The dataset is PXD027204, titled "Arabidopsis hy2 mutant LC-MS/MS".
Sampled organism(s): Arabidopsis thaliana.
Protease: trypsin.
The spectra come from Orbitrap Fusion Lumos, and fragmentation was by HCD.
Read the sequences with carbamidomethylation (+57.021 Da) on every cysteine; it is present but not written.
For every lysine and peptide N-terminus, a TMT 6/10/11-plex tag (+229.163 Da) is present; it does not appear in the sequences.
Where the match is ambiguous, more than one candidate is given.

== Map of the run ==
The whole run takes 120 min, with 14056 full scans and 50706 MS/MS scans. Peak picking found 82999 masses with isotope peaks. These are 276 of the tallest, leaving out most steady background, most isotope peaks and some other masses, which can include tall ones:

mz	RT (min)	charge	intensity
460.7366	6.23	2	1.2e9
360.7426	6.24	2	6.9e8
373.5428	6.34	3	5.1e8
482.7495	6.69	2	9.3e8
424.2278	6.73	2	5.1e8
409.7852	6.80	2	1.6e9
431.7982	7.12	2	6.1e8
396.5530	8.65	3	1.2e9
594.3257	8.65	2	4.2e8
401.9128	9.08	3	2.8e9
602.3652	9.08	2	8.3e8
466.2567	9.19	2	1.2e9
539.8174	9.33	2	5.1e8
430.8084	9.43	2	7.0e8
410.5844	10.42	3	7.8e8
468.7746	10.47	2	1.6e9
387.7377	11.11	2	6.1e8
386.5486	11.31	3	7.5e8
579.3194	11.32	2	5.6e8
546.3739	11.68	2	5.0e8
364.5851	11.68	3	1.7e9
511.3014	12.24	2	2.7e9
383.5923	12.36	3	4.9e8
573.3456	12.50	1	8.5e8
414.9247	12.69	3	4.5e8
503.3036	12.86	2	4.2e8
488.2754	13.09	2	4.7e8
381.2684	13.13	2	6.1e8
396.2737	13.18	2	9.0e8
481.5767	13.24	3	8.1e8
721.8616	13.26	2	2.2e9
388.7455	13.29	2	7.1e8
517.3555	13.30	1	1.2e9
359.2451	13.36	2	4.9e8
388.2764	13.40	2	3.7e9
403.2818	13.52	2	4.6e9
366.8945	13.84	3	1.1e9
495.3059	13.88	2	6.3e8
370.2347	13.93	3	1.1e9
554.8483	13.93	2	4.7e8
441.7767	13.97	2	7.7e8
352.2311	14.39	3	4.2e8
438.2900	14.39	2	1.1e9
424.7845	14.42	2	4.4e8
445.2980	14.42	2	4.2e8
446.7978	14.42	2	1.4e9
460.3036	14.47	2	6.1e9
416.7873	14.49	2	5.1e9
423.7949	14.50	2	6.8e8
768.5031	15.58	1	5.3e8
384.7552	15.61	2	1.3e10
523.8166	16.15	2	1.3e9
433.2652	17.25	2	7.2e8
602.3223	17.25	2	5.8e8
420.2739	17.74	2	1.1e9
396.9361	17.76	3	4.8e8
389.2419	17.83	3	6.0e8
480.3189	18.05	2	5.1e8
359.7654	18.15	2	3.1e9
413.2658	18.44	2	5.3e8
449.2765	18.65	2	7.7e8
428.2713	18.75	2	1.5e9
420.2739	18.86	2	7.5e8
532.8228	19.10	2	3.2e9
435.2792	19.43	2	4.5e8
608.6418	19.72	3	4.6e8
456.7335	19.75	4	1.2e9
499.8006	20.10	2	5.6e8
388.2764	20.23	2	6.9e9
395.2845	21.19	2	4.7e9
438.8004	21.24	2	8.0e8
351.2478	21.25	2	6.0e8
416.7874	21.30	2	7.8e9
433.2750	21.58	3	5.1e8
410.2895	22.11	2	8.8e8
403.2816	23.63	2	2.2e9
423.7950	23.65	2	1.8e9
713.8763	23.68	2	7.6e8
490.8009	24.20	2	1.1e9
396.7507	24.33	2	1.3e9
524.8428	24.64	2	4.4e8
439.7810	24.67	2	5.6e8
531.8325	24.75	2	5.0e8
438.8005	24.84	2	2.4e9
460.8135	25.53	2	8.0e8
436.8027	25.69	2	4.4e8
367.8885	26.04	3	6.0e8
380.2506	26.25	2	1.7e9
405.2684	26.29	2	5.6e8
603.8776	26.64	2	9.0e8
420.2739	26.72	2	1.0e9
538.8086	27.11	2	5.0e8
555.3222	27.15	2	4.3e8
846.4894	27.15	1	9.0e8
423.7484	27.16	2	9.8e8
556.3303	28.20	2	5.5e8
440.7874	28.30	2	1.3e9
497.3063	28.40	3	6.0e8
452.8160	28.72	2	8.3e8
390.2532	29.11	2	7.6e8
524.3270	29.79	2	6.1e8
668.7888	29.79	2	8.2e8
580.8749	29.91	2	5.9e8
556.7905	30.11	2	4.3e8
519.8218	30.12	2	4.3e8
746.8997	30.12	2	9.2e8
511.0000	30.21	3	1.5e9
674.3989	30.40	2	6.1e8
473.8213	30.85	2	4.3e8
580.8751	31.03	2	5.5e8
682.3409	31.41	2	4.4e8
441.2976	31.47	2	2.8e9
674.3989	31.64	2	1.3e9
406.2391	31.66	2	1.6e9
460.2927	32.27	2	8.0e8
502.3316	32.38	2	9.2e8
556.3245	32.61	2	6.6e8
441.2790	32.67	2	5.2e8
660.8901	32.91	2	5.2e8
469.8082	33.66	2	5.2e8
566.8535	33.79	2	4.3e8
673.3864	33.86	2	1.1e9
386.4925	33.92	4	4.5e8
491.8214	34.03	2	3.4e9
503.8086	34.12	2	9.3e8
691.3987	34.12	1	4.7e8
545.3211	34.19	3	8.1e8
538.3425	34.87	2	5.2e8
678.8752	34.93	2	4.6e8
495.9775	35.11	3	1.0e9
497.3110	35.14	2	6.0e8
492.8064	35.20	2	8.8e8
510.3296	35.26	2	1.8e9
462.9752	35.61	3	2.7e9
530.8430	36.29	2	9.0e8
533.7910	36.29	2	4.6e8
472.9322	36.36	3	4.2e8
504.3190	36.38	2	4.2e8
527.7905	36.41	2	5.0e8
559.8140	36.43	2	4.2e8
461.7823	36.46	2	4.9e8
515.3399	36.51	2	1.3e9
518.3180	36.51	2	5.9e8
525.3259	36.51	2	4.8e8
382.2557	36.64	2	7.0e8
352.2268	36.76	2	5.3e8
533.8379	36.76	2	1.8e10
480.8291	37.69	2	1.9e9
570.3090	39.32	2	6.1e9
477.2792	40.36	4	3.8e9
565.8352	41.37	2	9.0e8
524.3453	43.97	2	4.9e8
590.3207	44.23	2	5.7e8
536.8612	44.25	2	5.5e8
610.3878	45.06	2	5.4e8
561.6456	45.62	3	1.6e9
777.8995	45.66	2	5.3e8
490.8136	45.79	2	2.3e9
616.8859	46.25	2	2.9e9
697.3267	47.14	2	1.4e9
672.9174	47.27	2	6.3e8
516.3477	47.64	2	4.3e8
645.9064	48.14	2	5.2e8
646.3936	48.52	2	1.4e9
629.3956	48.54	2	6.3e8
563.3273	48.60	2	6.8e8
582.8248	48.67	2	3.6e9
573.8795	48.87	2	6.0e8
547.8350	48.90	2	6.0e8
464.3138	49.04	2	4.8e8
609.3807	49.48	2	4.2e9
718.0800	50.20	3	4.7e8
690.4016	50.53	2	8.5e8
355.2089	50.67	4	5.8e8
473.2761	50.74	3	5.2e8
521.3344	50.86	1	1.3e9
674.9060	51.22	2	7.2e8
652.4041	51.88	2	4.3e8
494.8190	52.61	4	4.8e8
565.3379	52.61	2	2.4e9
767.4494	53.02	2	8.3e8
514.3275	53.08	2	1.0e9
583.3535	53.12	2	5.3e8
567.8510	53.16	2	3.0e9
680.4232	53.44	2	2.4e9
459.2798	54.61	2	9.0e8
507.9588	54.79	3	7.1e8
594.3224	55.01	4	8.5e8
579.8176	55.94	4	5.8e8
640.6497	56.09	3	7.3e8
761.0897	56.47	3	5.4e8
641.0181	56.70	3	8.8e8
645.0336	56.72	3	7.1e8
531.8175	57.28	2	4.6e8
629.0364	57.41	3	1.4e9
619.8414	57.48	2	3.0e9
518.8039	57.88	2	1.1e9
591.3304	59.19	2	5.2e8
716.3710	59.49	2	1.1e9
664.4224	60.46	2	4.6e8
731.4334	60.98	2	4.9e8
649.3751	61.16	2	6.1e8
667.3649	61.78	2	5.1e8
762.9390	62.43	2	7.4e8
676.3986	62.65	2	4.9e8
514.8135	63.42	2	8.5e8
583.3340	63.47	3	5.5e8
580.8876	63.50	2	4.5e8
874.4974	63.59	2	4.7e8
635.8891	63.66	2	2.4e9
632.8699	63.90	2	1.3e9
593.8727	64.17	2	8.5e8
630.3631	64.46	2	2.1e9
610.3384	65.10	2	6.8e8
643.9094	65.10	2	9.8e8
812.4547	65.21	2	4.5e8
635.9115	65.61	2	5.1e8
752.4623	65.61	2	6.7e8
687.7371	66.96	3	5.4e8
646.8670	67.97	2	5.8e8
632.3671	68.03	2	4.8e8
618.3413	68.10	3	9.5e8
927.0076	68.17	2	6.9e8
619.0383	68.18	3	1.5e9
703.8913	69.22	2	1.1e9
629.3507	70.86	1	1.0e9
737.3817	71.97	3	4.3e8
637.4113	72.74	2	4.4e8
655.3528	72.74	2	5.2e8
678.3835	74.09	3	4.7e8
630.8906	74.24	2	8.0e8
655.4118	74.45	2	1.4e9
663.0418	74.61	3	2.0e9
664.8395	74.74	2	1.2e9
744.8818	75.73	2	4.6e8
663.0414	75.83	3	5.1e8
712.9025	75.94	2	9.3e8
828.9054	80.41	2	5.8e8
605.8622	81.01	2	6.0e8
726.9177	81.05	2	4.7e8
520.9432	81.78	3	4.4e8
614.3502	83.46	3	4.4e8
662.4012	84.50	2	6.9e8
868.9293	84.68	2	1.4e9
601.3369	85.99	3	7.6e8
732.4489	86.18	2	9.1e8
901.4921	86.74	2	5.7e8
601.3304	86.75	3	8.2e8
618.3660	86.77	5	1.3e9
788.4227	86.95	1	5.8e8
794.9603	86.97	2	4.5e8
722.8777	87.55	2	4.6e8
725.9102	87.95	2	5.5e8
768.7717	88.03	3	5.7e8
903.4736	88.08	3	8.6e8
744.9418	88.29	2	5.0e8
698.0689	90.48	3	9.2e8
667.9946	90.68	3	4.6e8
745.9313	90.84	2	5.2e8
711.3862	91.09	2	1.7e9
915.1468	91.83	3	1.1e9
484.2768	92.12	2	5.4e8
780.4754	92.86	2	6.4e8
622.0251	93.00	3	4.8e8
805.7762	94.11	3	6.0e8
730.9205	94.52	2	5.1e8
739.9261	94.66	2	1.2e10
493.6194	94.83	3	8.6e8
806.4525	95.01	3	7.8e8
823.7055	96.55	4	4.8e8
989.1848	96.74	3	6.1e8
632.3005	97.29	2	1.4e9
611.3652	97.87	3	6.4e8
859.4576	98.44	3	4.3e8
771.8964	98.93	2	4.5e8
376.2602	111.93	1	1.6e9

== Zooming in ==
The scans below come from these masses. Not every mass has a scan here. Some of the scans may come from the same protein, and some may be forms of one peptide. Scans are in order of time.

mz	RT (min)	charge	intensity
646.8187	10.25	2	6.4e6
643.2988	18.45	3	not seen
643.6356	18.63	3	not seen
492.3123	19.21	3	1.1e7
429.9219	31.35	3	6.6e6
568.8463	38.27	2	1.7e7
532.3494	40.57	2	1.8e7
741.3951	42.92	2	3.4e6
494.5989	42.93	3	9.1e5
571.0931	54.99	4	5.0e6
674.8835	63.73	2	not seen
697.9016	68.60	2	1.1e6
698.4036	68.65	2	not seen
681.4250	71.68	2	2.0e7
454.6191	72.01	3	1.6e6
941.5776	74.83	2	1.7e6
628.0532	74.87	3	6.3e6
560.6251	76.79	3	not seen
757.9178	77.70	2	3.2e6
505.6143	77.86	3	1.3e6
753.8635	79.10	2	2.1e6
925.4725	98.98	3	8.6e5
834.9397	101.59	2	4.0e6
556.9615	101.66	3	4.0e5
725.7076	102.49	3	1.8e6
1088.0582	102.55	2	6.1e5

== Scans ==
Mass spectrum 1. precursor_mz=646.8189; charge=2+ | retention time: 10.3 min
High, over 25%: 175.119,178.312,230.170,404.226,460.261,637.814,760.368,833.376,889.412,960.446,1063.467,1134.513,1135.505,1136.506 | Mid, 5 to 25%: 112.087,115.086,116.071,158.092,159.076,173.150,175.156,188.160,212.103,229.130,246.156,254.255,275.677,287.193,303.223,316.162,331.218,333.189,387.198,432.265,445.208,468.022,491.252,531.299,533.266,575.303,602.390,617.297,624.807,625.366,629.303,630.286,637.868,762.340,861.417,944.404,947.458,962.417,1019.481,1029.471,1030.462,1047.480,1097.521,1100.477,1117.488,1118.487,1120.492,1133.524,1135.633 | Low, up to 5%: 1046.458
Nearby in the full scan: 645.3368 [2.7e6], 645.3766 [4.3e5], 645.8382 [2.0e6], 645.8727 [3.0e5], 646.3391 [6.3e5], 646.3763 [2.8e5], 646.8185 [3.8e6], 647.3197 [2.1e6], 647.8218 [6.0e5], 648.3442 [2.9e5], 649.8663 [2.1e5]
Matched peaks: {"175.119": "y1", "246.156": "y2", "333.189": "y3", "404.226": "y4", "533.266": "y5", "762.340": "y7", "833.376": "y8", "962.417": "y9", "331.218": "b1", "460.261": "b2", "531.299": "b3", "760.368": "b5", "889.412": "b6", "960.446": "b7", "1047.480": "b8", "158.092": "y1-NH3", "229.130": "y2-NH3", "316.162": "y3-NH3", "387.198": "y4-NH3", "629.303": "y6-H2O", "630.286": "y6-NH3", "944.404": "y9-H2O", "1029.471": "b8-H2O", "1030.462": "b8-NH3", "303.223": "a1", "432.265": "a2", "861.417": "a6", "1019.481": "a8", "637.814": "precursor-H2O++", "159.076": "int. AS", "112.087": "immonium R-NH3", "230.170": "cleaved tag"}
Best candidate: TEADNEASAR 0.99

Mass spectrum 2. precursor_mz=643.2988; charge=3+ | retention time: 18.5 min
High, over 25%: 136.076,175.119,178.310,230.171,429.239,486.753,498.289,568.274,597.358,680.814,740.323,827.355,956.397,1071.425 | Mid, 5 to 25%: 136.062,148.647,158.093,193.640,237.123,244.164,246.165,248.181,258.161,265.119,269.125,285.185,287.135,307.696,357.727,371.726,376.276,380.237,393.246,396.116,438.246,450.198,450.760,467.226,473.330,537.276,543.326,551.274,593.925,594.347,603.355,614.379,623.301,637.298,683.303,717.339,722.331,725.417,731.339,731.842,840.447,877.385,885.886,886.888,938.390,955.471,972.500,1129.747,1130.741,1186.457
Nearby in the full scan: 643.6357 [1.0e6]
Matched peaks: {"175.119": "y1", "467.226": "y3", "568.274": "y4", "683.303": "y5", "740.323": "y6", "827.355": "y7", "956.397": "y8", "1071.425": "y9", "1186.457": "y10", "193.640": "b1++", "258.161": "b2++", "614.379": "b3", "307.696": "b3++", "371.726": "b4++", "429.239": "b5++", "972.500": "b6", "486.753": "b6++", "551.274": "b7++", "623.301": "b9++", "680.814": "b10++", "731.339": "b11++", "877.385": "b13++", "158.093": "y1-NH3", "287.135": "y2-NH3", "450.198": "y3-NH3", "938.390": "y8-H2O", "498.289": "b2-NH3", "597.358": "b3-NH3", "725.417": "b4-NH3", "840.447": "b5-NH3", "955.471": "b6-NH3", "722.331": "b11-H2O++", "637.298": "precursor-H2O+++", "237.123": "int. TY-CO", "265.119": "int. TY", "136.076": "immonium Y", "230.171": "cleaved tag", "731.842": "b11++ isotope"}
Best candidate: REVQDDESGDTYER 0.99

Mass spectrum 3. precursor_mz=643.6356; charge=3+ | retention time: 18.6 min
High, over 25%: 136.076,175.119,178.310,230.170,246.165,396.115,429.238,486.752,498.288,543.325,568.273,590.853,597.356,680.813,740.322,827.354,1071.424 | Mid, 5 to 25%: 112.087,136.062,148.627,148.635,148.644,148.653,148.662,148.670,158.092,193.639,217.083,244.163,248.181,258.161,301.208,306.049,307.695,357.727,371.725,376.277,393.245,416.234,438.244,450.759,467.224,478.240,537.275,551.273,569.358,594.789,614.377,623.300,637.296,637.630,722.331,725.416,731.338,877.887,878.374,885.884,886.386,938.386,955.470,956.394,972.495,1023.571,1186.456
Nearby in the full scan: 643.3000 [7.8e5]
Matched peaks: {"175.119": "y1", "467.224": "y3", "568.273": "y4", "740.322": "y6", "827.354": "y7", "956.394": "y8", "1071.424": "y9", "1186.456": "y10", "193.639": "b1++", "258.161": "b2++", "307.695": "b3++", "371.725": "b4++", "429.238": "b5++", "972.495": "b6", "486.752": "b6++", "551.273": "b7++", "594.789": "b8++", "623.300": "b9++", "680.813": "b10++", "731.338": "b11++", "158.092": "y1-NH3", "938.386": "y8-H2O", "498.288": "b2-NH3", "597.356": "b3-NH3", "725.416": "b4-NH3", "955.470": "b6-NH3", "478.240": "b6-NH3++", "722.331": "b11-H2O++", "637.296": "precursor-H2O+++", "637.630": "precursor-NH3+++", "217.083": "int. ES", "112.087": "immonium R-NH3", "136.076": "immonium Y", "230.170": "cleaved tag"}
Best candidate: REVQDDESGDTYER at M+1 0.99

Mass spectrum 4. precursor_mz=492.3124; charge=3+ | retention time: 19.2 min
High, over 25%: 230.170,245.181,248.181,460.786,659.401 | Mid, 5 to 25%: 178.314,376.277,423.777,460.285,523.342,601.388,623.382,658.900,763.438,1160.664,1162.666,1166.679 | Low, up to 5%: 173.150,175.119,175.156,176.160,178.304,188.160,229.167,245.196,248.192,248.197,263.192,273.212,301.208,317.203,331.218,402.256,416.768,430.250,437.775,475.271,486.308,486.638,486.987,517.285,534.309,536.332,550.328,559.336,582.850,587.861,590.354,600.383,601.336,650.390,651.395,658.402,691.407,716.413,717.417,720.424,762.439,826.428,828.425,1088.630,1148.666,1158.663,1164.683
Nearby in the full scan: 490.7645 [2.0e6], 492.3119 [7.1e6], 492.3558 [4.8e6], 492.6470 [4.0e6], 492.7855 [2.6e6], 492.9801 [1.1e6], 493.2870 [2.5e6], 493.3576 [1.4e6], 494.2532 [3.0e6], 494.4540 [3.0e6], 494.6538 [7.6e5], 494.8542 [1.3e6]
Matched peaks: {"376.277": "y1", "601.388": "y3", "523.342": "y5++", "587.861": "y6++", "301.208": "b1", "430.250": "b2", "517.285": "b3", "437.775": "b4++", "550.328": "b6++", "273.212": "a1", "402.256": "a2", "486.638": "precursor-NH3+++", "230.170": "cleaved tag"}
Best candidate: AESKPQK 0.90

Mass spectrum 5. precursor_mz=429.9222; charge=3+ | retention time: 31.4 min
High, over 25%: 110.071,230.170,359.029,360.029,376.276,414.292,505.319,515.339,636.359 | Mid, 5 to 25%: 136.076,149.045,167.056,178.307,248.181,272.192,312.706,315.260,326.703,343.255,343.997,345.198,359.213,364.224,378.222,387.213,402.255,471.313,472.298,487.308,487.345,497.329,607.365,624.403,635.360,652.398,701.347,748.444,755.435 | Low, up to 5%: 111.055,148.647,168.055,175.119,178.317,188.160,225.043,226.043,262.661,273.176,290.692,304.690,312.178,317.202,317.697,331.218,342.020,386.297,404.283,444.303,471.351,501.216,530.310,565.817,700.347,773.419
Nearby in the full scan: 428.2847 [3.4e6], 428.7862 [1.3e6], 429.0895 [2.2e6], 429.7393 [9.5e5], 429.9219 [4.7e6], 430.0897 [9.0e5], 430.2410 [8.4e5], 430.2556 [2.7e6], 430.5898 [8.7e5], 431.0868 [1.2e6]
Matched peaks: {"376.276": "y1", "505.319": "y2", "636.359": "y3", "773.419": "y4", "387.213": "y4++", "343.255": "b1", "414.292": "b2", "515.339": "b3", "652.398": "b4", "326.703": "b4++", "487.308": "y2-H2O", "497.329": "b3-H2O", "317.697": "b4-H2O++", "315.260": "a1", "386.297": "a2", "487.345": "a3", "624.403": "a4", "110.071": "immonium H", "230.170": "cleaved tag"}
Best candidate: IATHMEK 0.99

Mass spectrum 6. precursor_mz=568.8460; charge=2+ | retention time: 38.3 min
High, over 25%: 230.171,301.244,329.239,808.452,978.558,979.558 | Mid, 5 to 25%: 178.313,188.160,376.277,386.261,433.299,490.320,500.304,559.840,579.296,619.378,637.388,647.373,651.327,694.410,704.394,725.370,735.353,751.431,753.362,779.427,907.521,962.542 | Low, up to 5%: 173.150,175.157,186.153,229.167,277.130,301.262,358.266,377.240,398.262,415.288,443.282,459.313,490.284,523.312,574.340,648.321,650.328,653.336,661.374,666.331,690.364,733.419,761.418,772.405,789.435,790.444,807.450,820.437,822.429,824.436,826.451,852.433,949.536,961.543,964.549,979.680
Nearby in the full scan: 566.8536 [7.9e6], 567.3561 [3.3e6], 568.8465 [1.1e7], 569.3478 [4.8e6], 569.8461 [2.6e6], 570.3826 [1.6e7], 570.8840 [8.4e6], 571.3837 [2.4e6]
Matched peaks: {"376.277": "y1", "433.299": "y2", "490.320": "y3", "637.388": "y4", "694.410": "y5", "751.431": "y6", "808.452": "y7", "329.239": "b1", "386.261": "b2", "443.282": "b3", "500.304": "b4", "647.373": "b5", "704.394": "b6", "761.418": "b7", "619.378": "y4-H2O", "301.244": "a1", "358.266": "a2", "415.288": "a3", "733.419": "a7", "559.840": "precursor-H2O++", "230.171": "cleaved tag"}
Best candidate: VGGGFGGK 0.99

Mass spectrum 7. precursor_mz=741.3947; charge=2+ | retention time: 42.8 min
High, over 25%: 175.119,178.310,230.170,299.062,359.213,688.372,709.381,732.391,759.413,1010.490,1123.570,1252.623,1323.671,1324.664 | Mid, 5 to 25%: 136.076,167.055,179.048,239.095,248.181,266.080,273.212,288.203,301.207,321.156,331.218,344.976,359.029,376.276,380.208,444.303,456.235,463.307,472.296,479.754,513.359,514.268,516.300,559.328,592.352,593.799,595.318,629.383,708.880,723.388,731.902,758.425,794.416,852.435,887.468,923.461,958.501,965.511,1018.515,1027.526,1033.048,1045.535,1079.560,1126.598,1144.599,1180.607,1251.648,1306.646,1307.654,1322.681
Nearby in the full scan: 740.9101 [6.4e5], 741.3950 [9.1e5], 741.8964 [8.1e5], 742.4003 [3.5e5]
Matched peaks: {"175.119": "y1", "595.318": "y5", "794.416": "y7", "923.461": "y8", "1010.490": "y9", "1123.570": "y10", "359.213": "b1", "472.296": "b2", "559.328": "b3", "688.372": "b4", "759.413": "b5", "887.468": "b6", "958.501": "b7", "1045.535": "b8", "1144.599": "b9", "1307.654": "b10", "321.156": "y2-NH3", "1027.526": "b8-H2O", "1126.598": "b9-H2O", "331.218": "a1", "444.303": "a2", "732.391": "precursor-H2O++", "136.076": "immonium Y", "230.170": "cleaved tag"}
Best candidate: EISEAQASVYR 0.99
Probably mixed in: ATNLEMESK/2 at m/z 740.91, with y1 376.276, y2 463.307, b3 516.300, y3 592.352, b4 629.383, y4 723.388, b5 758.425, y5 852.435, y6 965.511, y7 1079.560, y8 1180.607

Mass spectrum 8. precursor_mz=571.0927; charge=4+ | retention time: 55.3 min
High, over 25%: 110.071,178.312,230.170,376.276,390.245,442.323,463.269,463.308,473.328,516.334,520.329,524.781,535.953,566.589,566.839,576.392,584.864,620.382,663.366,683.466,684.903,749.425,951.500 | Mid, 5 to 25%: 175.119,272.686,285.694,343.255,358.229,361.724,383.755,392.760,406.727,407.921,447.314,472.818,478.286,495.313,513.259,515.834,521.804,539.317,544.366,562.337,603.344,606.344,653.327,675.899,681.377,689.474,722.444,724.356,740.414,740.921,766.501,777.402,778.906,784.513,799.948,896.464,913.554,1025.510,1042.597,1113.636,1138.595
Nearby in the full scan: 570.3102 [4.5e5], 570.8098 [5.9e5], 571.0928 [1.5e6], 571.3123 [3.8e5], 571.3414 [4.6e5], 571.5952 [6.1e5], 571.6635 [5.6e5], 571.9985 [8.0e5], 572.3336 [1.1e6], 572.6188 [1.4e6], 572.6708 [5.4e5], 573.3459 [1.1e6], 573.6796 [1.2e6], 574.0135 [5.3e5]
Matched peaks: {"376.276": "y1", "473.328": "y2", "472.818": "y4++", "516.334": "y5++", "584.864": "y6++", "390.245": "y6+++", "620.382": "y7++", "684.903": "y8++", "749.425": "y9++", "799.948": "y10++", "343.255": "b1", "442.323": "b2", "683.466": "b4", "784.513": "b5", "913.554": "b6", "1042.597": "b7", "1113.636": "b8", "675.899": "y8-H2O++", "740.414": "y9-H2O++", "766.501": "b5-H2O", "566.589": "precursor-H2O++++", "566.839": "precursor-NH3++++", "110.071": "immonium H", "230.170": "cleaved tag", "740.921": "y9-H2O++ isotope"}
Best candidate: IVQLTEEAHSNKPK 0.99
Probably mixed in: QPPESQELLSK/3 at m/z 572.00, with y2 463.308, y3 576.392, b4 681.377, y4 689.474, b6 896.464, b7 1025.510, b8 1138.595

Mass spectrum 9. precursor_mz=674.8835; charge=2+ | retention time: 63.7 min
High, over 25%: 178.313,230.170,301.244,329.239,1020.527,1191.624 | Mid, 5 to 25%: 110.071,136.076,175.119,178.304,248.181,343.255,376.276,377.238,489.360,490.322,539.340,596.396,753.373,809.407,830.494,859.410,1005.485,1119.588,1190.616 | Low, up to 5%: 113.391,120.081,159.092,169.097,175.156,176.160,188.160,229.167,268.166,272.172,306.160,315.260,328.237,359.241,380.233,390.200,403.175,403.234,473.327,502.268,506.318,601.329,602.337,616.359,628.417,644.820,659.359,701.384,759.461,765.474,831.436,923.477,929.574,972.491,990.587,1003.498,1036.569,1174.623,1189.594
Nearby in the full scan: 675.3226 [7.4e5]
Matched peaks: {"175.119": "y1", "306.160": "y2", "753.373": "y6", "923.477": "y8", "1020.527": "y9", "329.239": "b1", "596.396": "b4", "759.461": "b5", "830.494": "b6", "929.574": "b7", "403.175": "y3-NH3", "1003.498": "y9-NH3", "301.244": "a1", "268.166": "int. PAV", "502.268": "int. PAVYA", "136.076": "immonium Y", "230.170": "cleaved tag"}
Best candidate: VPAVYAVNMR 0.99

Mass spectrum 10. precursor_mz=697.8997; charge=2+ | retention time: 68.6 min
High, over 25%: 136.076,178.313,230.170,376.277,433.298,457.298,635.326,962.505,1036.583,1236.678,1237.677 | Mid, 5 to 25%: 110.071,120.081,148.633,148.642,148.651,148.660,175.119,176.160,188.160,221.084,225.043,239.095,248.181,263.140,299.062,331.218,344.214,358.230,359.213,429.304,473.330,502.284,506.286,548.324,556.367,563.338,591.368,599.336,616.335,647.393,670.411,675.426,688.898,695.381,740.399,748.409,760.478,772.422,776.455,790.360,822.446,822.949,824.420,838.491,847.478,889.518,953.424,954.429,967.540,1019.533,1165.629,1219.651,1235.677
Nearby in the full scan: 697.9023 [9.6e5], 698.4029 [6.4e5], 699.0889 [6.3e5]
Matched peaks: {"376.277": "y1", "433.298": "y2", "548.324": "y3", "647.393": "y4", "760.478": "y5", "889.518": "y6", "1036.583": "y7", "359.213": "b1", "506.286": "b2", "635.326": "b3", "748.409": "b4", "847.478": "b5", "962.505": "b6", "1019.533": "b7", "331.218": "a1", "688.898": "precursor-H2O++", "120.081": "immonium F", "230.170": "cleaved tag"}
Best candidate: EFELVDGK 0.99

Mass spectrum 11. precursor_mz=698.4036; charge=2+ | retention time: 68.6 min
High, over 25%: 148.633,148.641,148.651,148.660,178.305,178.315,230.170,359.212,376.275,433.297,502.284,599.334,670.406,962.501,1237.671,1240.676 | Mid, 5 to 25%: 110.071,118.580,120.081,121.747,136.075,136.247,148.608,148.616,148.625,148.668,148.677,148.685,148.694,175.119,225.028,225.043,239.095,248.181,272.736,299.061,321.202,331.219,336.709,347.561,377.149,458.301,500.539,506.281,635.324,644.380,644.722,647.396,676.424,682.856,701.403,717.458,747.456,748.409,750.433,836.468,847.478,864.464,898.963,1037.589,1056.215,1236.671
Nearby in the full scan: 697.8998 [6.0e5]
Matched peaks: {"376.275": "y1", "433.297": "y2", "647.396": "y4", "359.212": "b1", "506.281": "b2", "635.324": "b3", "748.409": "b4", "847.478": "b5", "962.501": "b6", "331.219": "a1", "120.081": "immonium F", "230.170": "cleaved tag"}
Best candidate: EFELVDGK at M+1 0.99

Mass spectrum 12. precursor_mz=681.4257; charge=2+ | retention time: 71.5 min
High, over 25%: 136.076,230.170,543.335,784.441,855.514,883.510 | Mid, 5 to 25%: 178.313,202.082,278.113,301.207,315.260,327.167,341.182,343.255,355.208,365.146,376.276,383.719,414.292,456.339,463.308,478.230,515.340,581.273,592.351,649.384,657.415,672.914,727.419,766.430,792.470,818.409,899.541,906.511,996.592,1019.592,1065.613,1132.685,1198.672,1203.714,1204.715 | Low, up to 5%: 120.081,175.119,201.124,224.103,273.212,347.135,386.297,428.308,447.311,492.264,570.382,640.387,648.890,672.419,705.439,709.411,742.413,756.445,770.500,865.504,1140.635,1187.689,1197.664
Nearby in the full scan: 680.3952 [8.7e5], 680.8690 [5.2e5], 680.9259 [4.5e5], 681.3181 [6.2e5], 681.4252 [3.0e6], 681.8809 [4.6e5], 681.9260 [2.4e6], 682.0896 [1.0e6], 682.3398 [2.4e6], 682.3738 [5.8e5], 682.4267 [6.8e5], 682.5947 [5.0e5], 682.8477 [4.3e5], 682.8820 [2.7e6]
Matched peaks: {"376.276": "y1", "463.308": "y2", "592.351": "y3", "705.439": "y4", "792.470": "y5", "906.511": "y6", "1019.592": "y7", "343.255": "b1", "456.339": "b2", "570.382": "b3", "657.415": "b4", "770.500": "b5", "899.541": "b6", "640.387": "b4-NH3", "315.260": "a1", "672.419": "precursor-H2O++", "672.914": "precursor-NH3++", "230.170": "cleaved tag"}
Best candidate: LLNSIESK 0.99

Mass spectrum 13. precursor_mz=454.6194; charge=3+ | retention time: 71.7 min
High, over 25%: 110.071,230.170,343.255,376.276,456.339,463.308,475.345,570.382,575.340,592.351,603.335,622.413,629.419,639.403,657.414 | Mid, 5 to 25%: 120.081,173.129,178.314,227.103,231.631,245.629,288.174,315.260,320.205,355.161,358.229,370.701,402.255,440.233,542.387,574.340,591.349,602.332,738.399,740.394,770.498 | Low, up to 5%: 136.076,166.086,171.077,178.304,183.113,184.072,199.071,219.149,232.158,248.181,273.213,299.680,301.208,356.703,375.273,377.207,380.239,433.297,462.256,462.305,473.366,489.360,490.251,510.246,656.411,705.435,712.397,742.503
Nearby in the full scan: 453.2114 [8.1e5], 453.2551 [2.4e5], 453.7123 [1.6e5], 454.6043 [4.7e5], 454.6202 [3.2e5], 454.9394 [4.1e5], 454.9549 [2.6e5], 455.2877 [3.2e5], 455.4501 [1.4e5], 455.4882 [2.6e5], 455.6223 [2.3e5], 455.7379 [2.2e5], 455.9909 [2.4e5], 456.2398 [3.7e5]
The same neutral mass as scan 12, at another charge and at about the same time. The peaks in common include scan 12's b2, b3, b4, b5, y1, y2, y3 and y4.
Matched peaks: {"376.276": "y1", "463.308": "y2", "232.158": "y2++", "592.351": "y3", "705.435": "y4", "343.255": "b1", "456.339": "b2", "570.382": "b3", "657.414": "b4", "770.498": "b5", "574.340": "y3-H2O", "639.403": "b4-H2O", "315.260": "a1", "542.387": "a3", "629.419": "a4", "742.503": "a5", "230.170": "cleaved tag"}
Best candidate: LLNSIESK 0.99

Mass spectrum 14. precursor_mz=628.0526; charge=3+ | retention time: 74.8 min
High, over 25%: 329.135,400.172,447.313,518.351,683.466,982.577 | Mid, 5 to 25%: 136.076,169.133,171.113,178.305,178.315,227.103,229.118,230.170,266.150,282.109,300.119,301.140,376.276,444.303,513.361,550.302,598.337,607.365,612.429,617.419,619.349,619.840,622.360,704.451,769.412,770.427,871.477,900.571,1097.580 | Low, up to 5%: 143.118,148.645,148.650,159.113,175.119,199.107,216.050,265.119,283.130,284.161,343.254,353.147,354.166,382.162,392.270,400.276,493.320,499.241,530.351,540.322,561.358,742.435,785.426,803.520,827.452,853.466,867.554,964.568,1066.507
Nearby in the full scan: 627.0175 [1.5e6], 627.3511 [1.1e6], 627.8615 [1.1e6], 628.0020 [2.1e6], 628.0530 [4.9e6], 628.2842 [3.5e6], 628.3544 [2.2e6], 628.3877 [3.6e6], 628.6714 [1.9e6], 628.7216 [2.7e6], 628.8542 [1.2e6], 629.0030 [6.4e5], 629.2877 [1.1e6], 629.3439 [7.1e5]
Matched peaks: {"376.276": "y1", "447.313": "y2", "518.351": "y3", "617.419": "y4", "704.451": "y5", "803.520": "y6", "900.571": "y7", "400.276": "b2", "513.361": "b3", "612.429": "b4", "683.466": "b5", "867.554": "b7", "982.577": "b8", "964.568": "b8-H2O", "266.150": "int. PVS-H2O", "282.109": "int. PSD-H2O", "284.161": "int. PVS", "300.119": "int. PSD", "230.170": "cleaved tag"}
Best candidate: VALVAPSDPVSVAAK 0.99

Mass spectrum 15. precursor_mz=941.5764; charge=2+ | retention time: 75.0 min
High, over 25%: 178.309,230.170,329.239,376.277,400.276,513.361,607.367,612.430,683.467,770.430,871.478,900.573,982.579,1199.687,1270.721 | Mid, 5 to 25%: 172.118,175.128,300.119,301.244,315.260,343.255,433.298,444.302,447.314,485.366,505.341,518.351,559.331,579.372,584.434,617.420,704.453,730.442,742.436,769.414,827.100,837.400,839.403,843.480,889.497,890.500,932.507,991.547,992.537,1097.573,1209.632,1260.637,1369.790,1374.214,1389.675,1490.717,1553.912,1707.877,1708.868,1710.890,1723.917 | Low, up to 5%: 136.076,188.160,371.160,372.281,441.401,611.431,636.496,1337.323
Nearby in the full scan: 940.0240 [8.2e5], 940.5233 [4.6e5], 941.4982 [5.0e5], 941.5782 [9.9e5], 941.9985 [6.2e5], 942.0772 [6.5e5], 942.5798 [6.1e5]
The same neutral mass as scan 14, in a different charge state and at about the same time. Recurring here: that scan's b5, b8, y1, y2, y3, y4, y5 and y7.
Matched peaks: {"376.277": "y1", "447.314": "y2", "518.351": "y3", "617.420": "y4", "704.453": "y5", "900.573": "y7", "1199.687": "y10", "1270.721": "y11", "1369.790": "y12", "1553.912": "y14", "329.239": "b1", "400.276": "b2", "513.361": "b3", "612.430": "b4", "683.467": "b5", "982.579": "b8", "301.244": "a1", "372.281": "a2", "485.366": "a3", "584.434": "a4", "300.119": "int. PSD", "371.160": "int. APSD", "230.170": "cleaved tag"}
Best candidate: VALVAPSDPVSVAAK 0.99

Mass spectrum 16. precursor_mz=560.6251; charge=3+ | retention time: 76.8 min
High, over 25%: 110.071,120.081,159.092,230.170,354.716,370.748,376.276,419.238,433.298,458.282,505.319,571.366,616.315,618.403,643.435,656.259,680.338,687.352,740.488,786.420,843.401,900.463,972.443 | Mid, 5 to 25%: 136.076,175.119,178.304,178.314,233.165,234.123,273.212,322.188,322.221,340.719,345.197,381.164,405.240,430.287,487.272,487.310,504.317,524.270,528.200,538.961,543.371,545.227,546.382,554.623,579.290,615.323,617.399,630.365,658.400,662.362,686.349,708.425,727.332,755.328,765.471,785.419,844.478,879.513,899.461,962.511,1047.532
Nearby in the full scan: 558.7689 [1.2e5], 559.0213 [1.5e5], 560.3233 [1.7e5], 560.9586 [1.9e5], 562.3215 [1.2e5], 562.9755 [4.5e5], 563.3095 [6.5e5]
Matched peaks: {"175.119": "y1", "322.188": "y2", "579.290": "y4", "680.338": "y5", "843.401": "y6", "972.443": "y7", "345.197": "b1", "458.282": "b2", "571.366": "b3", "708.425": "b4", "354.716": "b4++", "419.238": "b5++", "615.323": "b8++", "430.287": "a2", "543.371": "a3", "554.623": "precursor-H2O+++", "110.071": "immonium H", "120.081": "immonium F", "136.076": "immonium Y", "230.170": "cleaved tag"}
Best candidate: DILHEYTQEFR 0.99

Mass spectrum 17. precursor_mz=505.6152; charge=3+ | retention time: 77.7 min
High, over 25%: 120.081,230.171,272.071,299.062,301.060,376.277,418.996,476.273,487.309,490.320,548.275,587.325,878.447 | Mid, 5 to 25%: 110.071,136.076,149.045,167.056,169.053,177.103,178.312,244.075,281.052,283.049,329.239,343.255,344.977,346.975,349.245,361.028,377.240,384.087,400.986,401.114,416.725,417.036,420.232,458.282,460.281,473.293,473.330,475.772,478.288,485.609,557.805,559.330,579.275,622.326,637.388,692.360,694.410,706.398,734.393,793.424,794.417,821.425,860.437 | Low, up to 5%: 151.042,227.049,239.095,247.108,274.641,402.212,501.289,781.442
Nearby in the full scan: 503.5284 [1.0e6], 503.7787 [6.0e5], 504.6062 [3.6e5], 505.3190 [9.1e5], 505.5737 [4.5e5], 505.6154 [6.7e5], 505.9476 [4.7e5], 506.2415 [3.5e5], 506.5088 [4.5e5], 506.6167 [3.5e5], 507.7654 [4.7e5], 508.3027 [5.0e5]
Matched peaks: {"376.277": "y1", "490.320": "y2", "637.388": "y3", "694.410": "y4", "781.442": "y5", "343.255": "b1", "458.282": "b2", "587.325": "b3", "734.393": "b4", "821.425": "b5", "878.447": "b6", "473.293": "y2-NH3", "860.437": "b6-H2O", "559.330": "a3", "706.398": "a4", "120.081": "immonium F", "230.171": "cleaved tag"}
Best candidate: IDEFSGFNK 0.99

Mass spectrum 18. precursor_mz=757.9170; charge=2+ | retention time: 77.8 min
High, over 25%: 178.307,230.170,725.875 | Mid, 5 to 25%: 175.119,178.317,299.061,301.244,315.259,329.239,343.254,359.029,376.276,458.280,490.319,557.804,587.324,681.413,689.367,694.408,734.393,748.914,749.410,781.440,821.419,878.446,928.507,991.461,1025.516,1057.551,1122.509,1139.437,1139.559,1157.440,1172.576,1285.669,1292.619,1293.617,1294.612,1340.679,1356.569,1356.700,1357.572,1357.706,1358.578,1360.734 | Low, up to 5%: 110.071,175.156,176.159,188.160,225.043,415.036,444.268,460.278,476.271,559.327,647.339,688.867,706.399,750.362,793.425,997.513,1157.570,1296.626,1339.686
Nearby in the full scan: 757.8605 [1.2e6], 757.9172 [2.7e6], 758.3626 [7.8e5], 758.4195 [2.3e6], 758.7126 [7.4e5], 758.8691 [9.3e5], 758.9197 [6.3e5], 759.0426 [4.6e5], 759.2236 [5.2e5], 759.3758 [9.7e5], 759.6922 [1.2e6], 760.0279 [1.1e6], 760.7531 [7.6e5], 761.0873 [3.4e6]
The same neutral mass as scan 17, in a different charge state and at about the same time. The peaks in common include that scan's b3, b4, b5, b6, y1, y2, y4 and y5.
Matched peaks: {"376.276": "y1", "490.319": "y2", "694.408": "y4", "781.440": "y5", "928.507": "y6", "1057.551": "y7", "1172.576": "y8", "343.254": "b1", "458.280": "b2", "587.324": "b3", "734.393": "b4", "821.419": "b5", "878.446": "b6", "1025.516": "b7", "1139.559": "b8", "315.259": "a1", "559.327": "a3", "706.399": "a4", "793.425": "a5", "997.513": "a7", "748.914": "precursor-H2O++", "749.410": "precursor-NH3++", "230.170": "cleaved tag"}
Best candidate: IDEFSGFNK 0.99

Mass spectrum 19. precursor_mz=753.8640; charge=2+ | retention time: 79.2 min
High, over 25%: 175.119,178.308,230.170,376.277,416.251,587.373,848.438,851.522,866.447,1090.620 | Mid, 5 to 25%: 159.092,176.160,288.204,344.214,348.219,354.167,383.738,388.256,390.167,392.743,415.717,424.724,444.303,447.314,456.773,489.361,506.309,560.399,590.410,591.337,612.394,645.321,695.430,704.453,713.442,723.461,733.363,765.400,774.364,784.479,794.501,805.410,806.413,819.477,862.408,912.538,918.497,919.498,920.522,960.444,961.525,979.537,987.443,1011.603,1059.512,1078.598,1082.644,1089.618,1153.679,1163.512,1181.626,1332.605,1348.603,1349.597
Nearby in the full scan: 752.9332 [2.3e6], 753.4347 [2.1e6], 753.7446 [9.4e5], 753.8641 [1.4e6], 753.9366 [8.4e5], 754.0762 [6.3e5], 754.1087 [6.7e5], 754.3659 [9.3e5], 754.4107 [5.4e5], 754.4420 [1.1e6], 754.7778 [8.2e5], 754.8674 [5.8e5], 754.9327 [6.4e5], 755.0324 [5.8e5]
Matched peaks: {"175.119": "y1", "733.363": "y6", "862.408": "y7", "1163.512": "y9", "344.214": "b1", "645.321": "b3", "774.364": "b4", "960.444": "b5", "1059.512": "b6", "1332.605": "b9", "159.092": "immonium W", "230.170": "cleaved tag"}
Best candidate: NWDEWVSADR 0.99
Probably mixed in: WPEYIPNK/2 at m/z 752.93, with y1 376.277, y3 587.373, b4 805.410, b5 918.497, y7 1089.618

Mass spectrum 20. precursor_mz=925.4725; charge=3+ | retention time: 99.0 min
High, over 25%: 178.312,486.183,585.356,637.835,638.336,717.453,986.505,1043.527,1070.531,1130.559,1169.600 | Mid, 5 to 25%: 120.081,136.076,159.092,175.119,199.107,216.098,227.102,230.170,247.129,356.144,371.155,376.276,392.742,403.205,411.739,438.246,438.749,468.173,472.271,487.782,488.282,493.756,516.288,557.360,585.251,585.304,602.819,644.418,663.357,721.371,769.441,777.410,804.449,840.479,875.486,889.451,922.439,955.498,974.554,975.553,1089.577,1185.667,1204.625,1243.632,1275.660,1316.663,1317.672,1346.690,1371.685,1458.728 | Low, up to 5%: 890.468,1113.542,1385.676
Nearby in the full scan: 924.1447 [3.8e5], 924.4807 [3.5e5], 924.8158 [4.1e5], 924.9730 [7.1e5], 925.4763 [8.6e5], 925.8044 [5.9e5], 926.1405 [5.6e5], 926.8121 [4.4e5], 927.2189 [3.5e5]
Matched peaks: {"175.119": "y1", "403.205": "y3", "516.288": "y4", "663.357": "y5", "889.451": "y7", "986.505": "y8", "493.756": "y8++", "1043.527": "y9", "1130.559": "y10", "1243.632": "y11", "1458.728": "y13", "472.271": "b3", "585.356": "b4", "769.441": "b6", "840.479": "b7", "955.498": "b8", "1070.531": "b9", "1169.600": "b10", "1316.663": "b11", "1113.542": "y10-NH3", "557.360": "a4", "199.107": "int. PE-CO", "216.098": "int. SQ", "227.102": "int. PE", "371.155": "int. PSAD", "486.183": "int. PSADD", "585.251": "int. PSADDV", "120.081": "immonium F", "230.170": "cleaved tag", "1317.672": "b11 isotope"}
Best candidate: NAGLPSADDVFSQISGPPEFLNNR 0.99

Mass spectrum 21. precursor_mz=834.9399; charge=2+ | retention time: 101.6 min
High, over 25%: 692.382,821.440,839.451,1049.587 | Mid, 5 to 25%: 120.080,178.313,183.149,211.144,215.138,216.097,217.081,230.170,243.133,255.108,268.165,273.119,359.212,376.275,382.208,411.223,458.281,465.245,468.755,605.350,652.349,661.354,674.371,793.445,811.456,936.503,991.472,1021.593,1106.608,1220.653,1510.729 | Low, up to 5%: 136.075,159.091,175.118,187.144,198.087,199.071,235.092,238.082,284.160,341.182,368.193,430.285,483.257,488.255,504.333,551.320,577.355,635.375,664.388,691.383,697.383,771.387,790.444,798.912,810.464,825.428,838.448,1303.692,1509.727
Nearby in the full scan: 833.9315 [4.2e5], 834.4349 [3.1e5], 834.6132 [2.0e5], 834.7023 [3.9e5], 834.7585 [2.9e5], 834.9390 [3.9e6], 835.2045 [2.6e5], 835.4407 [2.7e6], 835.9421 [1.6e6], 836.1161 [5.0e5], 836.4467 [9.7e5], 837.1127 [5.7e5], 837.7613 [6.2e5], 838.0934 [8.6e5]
Matched peaks: {"235.092": "y2", "359.212": "b1", "458.281": "b2", "605.350": "b3", "692.382": "b4", "839.451": "b5", "936.503": "b6", "1049.587": "b7", "1106.608": "b8", "1220.653": "b9", "217.081": "y2-H2O", "674.371": "b4-H2O", "821.440": "b5-H2O", "1303.692": "b10-H2O", "430.285": "a2", "577.355": "a3", "664.388": "a4", "811.456": "a5", "1021.593": "a7", "183.149": "int. PL-CO", "187.144": "int. TL-CO", "198.087": "int. NT-H2O", "211.144": "int. PL", "215.138": "int. TL", "216.097": "int. NT", "243.133": "int. LE", "255.108": "int. GNT-H2O", "268.165": "int. PLG", "273.119": "int. GNT", "382.208": "int. PLGN", "483.257": "int. PLGNT", "120.080": "immonium F", "230.170": "cleaved tag"}
Best candidate: EVFSFPLGNTLES 0.99

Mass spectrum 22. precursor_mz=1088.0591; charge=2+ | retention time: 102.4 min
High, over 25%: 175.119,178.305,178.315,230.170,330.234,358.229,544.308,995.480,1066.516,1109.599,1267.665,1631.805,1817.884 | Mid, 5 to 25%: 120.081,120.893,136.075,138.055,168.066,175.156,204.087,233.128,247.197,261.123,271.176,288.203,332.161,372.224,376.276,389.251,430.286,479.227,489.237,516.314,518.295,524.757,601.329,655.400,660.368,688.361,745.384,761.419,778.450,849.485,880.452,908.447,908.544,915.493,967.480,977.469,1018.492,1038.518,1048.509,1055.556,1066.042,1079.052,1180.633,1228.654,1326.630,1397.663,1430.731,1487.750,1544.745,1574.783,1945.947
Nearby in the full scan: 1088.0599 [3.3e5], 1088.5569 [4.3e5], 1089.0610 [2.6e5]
Matched peaks: {"175.119": "y1", "288.203": "y2", "389.251": "y3", "518.295": "y4", "778.450": "y6", "849.485": "y7", "1109.599": "y9", "1180.633": "y10", "1267.665": "y11", "1430.731": "y12", "1487.750": "y13", "1574.783": "y14", "1631.805": "y15", "1817.884": "y16", "358.229": "b1", "544.308": "b2", "601.329": "b3", "688.361": "b4", "745.384": "b5", "908.447": "b6", "995.480": "b7", "1066.516": "b8", "1326.630": "b10", "1397.663": "b11", "1544.745": "b12", "271.176": "y2-NH3", "372.224": "y3-NH3", "761.419": "y6-NH3", "977.469": "b7-H2O", "1048.509": "b8-H2O", "330.234": "a1", "516.314": "a2", "660.368": "a4", "880.452": "a6", "967.480": "a7", "1038.518": "a8", "1079.052": "precursor-H2O++", "233.128": "int. PY-CO", "261.123": "int. PY", "332.161": "int. APY", "479.227": "int. PYAF", "120.081": "immonium F", "136.075": "immonium Y", "230.170": "cleaved tag"}
Best candidate: QWGSGYSAPYAFIETLR 0.99

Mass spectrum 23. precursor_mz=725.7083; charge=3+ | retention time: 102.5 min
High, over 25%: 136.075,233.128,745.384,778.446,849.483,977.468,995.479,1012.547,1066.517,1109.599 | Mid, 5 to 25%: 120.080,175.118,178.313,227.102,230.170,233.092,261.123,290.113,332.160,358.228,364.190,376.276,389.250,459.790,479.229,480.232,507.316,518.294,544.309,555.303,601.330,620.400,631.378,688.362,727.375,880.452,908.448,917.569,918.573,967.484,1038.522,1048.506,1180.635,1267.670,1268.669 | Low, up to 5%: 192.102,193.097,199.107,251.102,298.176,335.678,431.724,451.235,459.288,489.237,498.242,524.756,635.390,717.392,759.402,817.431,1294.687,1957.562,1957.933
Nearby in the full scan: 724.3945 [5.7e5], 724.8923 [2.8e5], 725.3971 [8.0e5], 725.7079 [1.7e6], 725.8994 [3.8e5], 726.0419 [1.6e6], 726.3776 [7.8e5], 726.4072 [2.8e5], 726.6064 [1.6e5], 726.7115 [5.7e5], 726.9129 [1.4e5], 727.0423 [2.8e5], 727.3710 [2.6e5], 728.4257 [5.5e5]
Same neutral mass as scan 22, in a different charge state and at about the same time. The peaks in common include scan 22's y1, y3, y4, y6, y7, y9, y10 and y11.
Matched peaks: {"175.118": "y1", "389.250": "y3", "518.294": "y4", "631.378": "y5", "778.446": "y6", "849.483": "y7", "1012.547": "y8", "1109.599": "y9", "555.303": "y9++", "1180.635": "y10", "1267.670": "y11", "358.228": "b1", "544.309": "b2", "601.330": "b3", "688.362": "b4", "745.384": "b5", "908.448": "b6", "995.479": "b7", "1066.517": "b8", "727.375": "b5-H2O", "977.468": "b7-H2O", "1048.506": "b8-H2O", "717.392": "a5", "880.452": "a6", "967.484": "a7", "1038.522": "a8", "233.092": "int. YS-H2O", "233.128": "int. PY-CO", "251.102": "int. YS", "261.123": "int. PY", "332.160": "int. APY", "479.229": "int. PYAF", "120.080": "immonium F", "136.075": "immonium Y", "230.170": "cleaved tag", "1268.669": "y11 isotope"}
Best candidate: QWGSGYSAPYAFIETLR 0.99

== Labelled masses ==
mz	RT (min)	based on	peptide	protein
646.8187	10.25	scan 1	TEADNEASAR	MHJ24.14
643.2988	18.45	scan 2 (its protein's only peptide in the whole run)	REVQDDESGDTYER	Outer membrane OMP85 family protein (A0A5S9Y1Z2) (rests on one peptide)
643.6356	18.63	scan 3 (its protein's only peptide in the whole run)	REVQDDESGDTYER at M+1	Outer membrane OMP85 family protein (A0A5S9Y1Z2) (rests on one peptide)
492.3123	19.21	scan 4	AESKPQK	hypothetical protein (A0A7G2F3K0)
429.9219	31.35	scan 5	IATHMEK	AAO1
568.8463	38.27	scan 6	VGGGFGGK	AAO1 (or a close relative)
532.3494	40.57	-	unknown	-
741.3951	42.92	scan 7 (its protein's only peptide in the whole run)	EISEAQASVYR	hypothetical protein (A0A7G2EF54) (rests on one peptide)
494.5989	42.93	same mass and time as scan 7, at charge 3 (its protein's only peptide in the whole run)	EISEAQASVYR	hypothetical protein (A0A7G2EF54) (rests on one peptide)
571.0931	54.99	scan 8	IVQLTEEAHSNKPK	hypothetical protein (A0A7G2F3K0)
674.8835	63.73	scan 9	VPAVYAVNMR	AAO1
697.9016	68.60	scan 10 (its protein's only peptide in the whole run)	EFELVDGK	At1g79260 (rests on one peptide)
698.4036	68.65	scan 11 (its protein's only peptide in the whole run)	EFELVDGK at M+1	At1g79260 (rests on one peptide)
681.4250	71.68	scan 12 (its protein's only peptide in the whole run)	LLNSIESK	PAP13 (rests on one peptide)
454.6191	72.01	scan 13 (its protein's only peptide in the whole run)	LLNSIESK	PAP13 (rests on one peptide)
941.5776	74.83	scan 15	VALVAPSDPVSVAAK	CBSCBSPB3
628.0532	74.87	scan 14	VALVAPSDPVSVAAK	CBSCBSPB3
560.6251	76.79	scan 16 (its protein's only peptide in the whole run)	DILHEYTQEFR	GOS12 (rests on one peptide)
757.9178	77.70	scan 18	IDEFSGFNK	AAO1
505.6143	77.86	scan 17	IDEFSGFNK	AAO1
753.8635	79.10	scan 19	NWDEWVSADR	hypothetical protein (A0A7G2F3K0)
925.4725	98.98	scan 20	NAGLPSADDVFSQISGPPEFLNNR	MHJ24.14
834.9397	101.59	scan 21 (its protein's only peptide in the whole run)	EVFSFPLGNTLES	RNA ligase/cyclic nucleotide phosphodiesterase family protein (A0A654G6I9) (rests on one peptide)
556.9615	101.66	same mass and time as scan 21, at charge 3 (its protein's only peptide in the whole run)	EVFSFPLGNTLES	RNA ligase/cyclic nucleotide phosphodiesterase family protein (A0A654G6I9) (rests on one peptide)
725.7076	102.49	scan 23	QWGSGYSAPYAFIETLR	CBSCBSPB3
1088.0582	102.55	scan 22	QWGSGYSAPYAFIETLR	CBSCBSPB3

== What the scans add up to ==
- Scans 1 and 20: 2 peptides of AT5g64160/MHJ24_14 (MHJ24.14, Q94C20). These scans cover residues 56-89 of its 227 residues.
- Scans 4, 8 and 19: 3 peptides of hypothetical protein (AT9943_LOCUS17753, A0A7G2F3K0). These scans cover residues 156-165, 521-527 and 764-777 of its 1242 residues.
- Scans 5, 6, 9, 17 and 18: 4 peptides of Indole-3-acetaldehyde oxidase (AAO1, Q7G193). These scans cover residues 343-349, 828-835, 1008-1016 and 1038-1047 of its 1368 residues. 1 of the peptides could also come from a close relative.
- Scans 14, 15, 22 and 23: 2 peptides of CBS domain-containing protein CBSCBSPB3 (CBSCBSPB3, Q9LF97). These scans cover residues 207-223 and 241-255 of its 556 residues.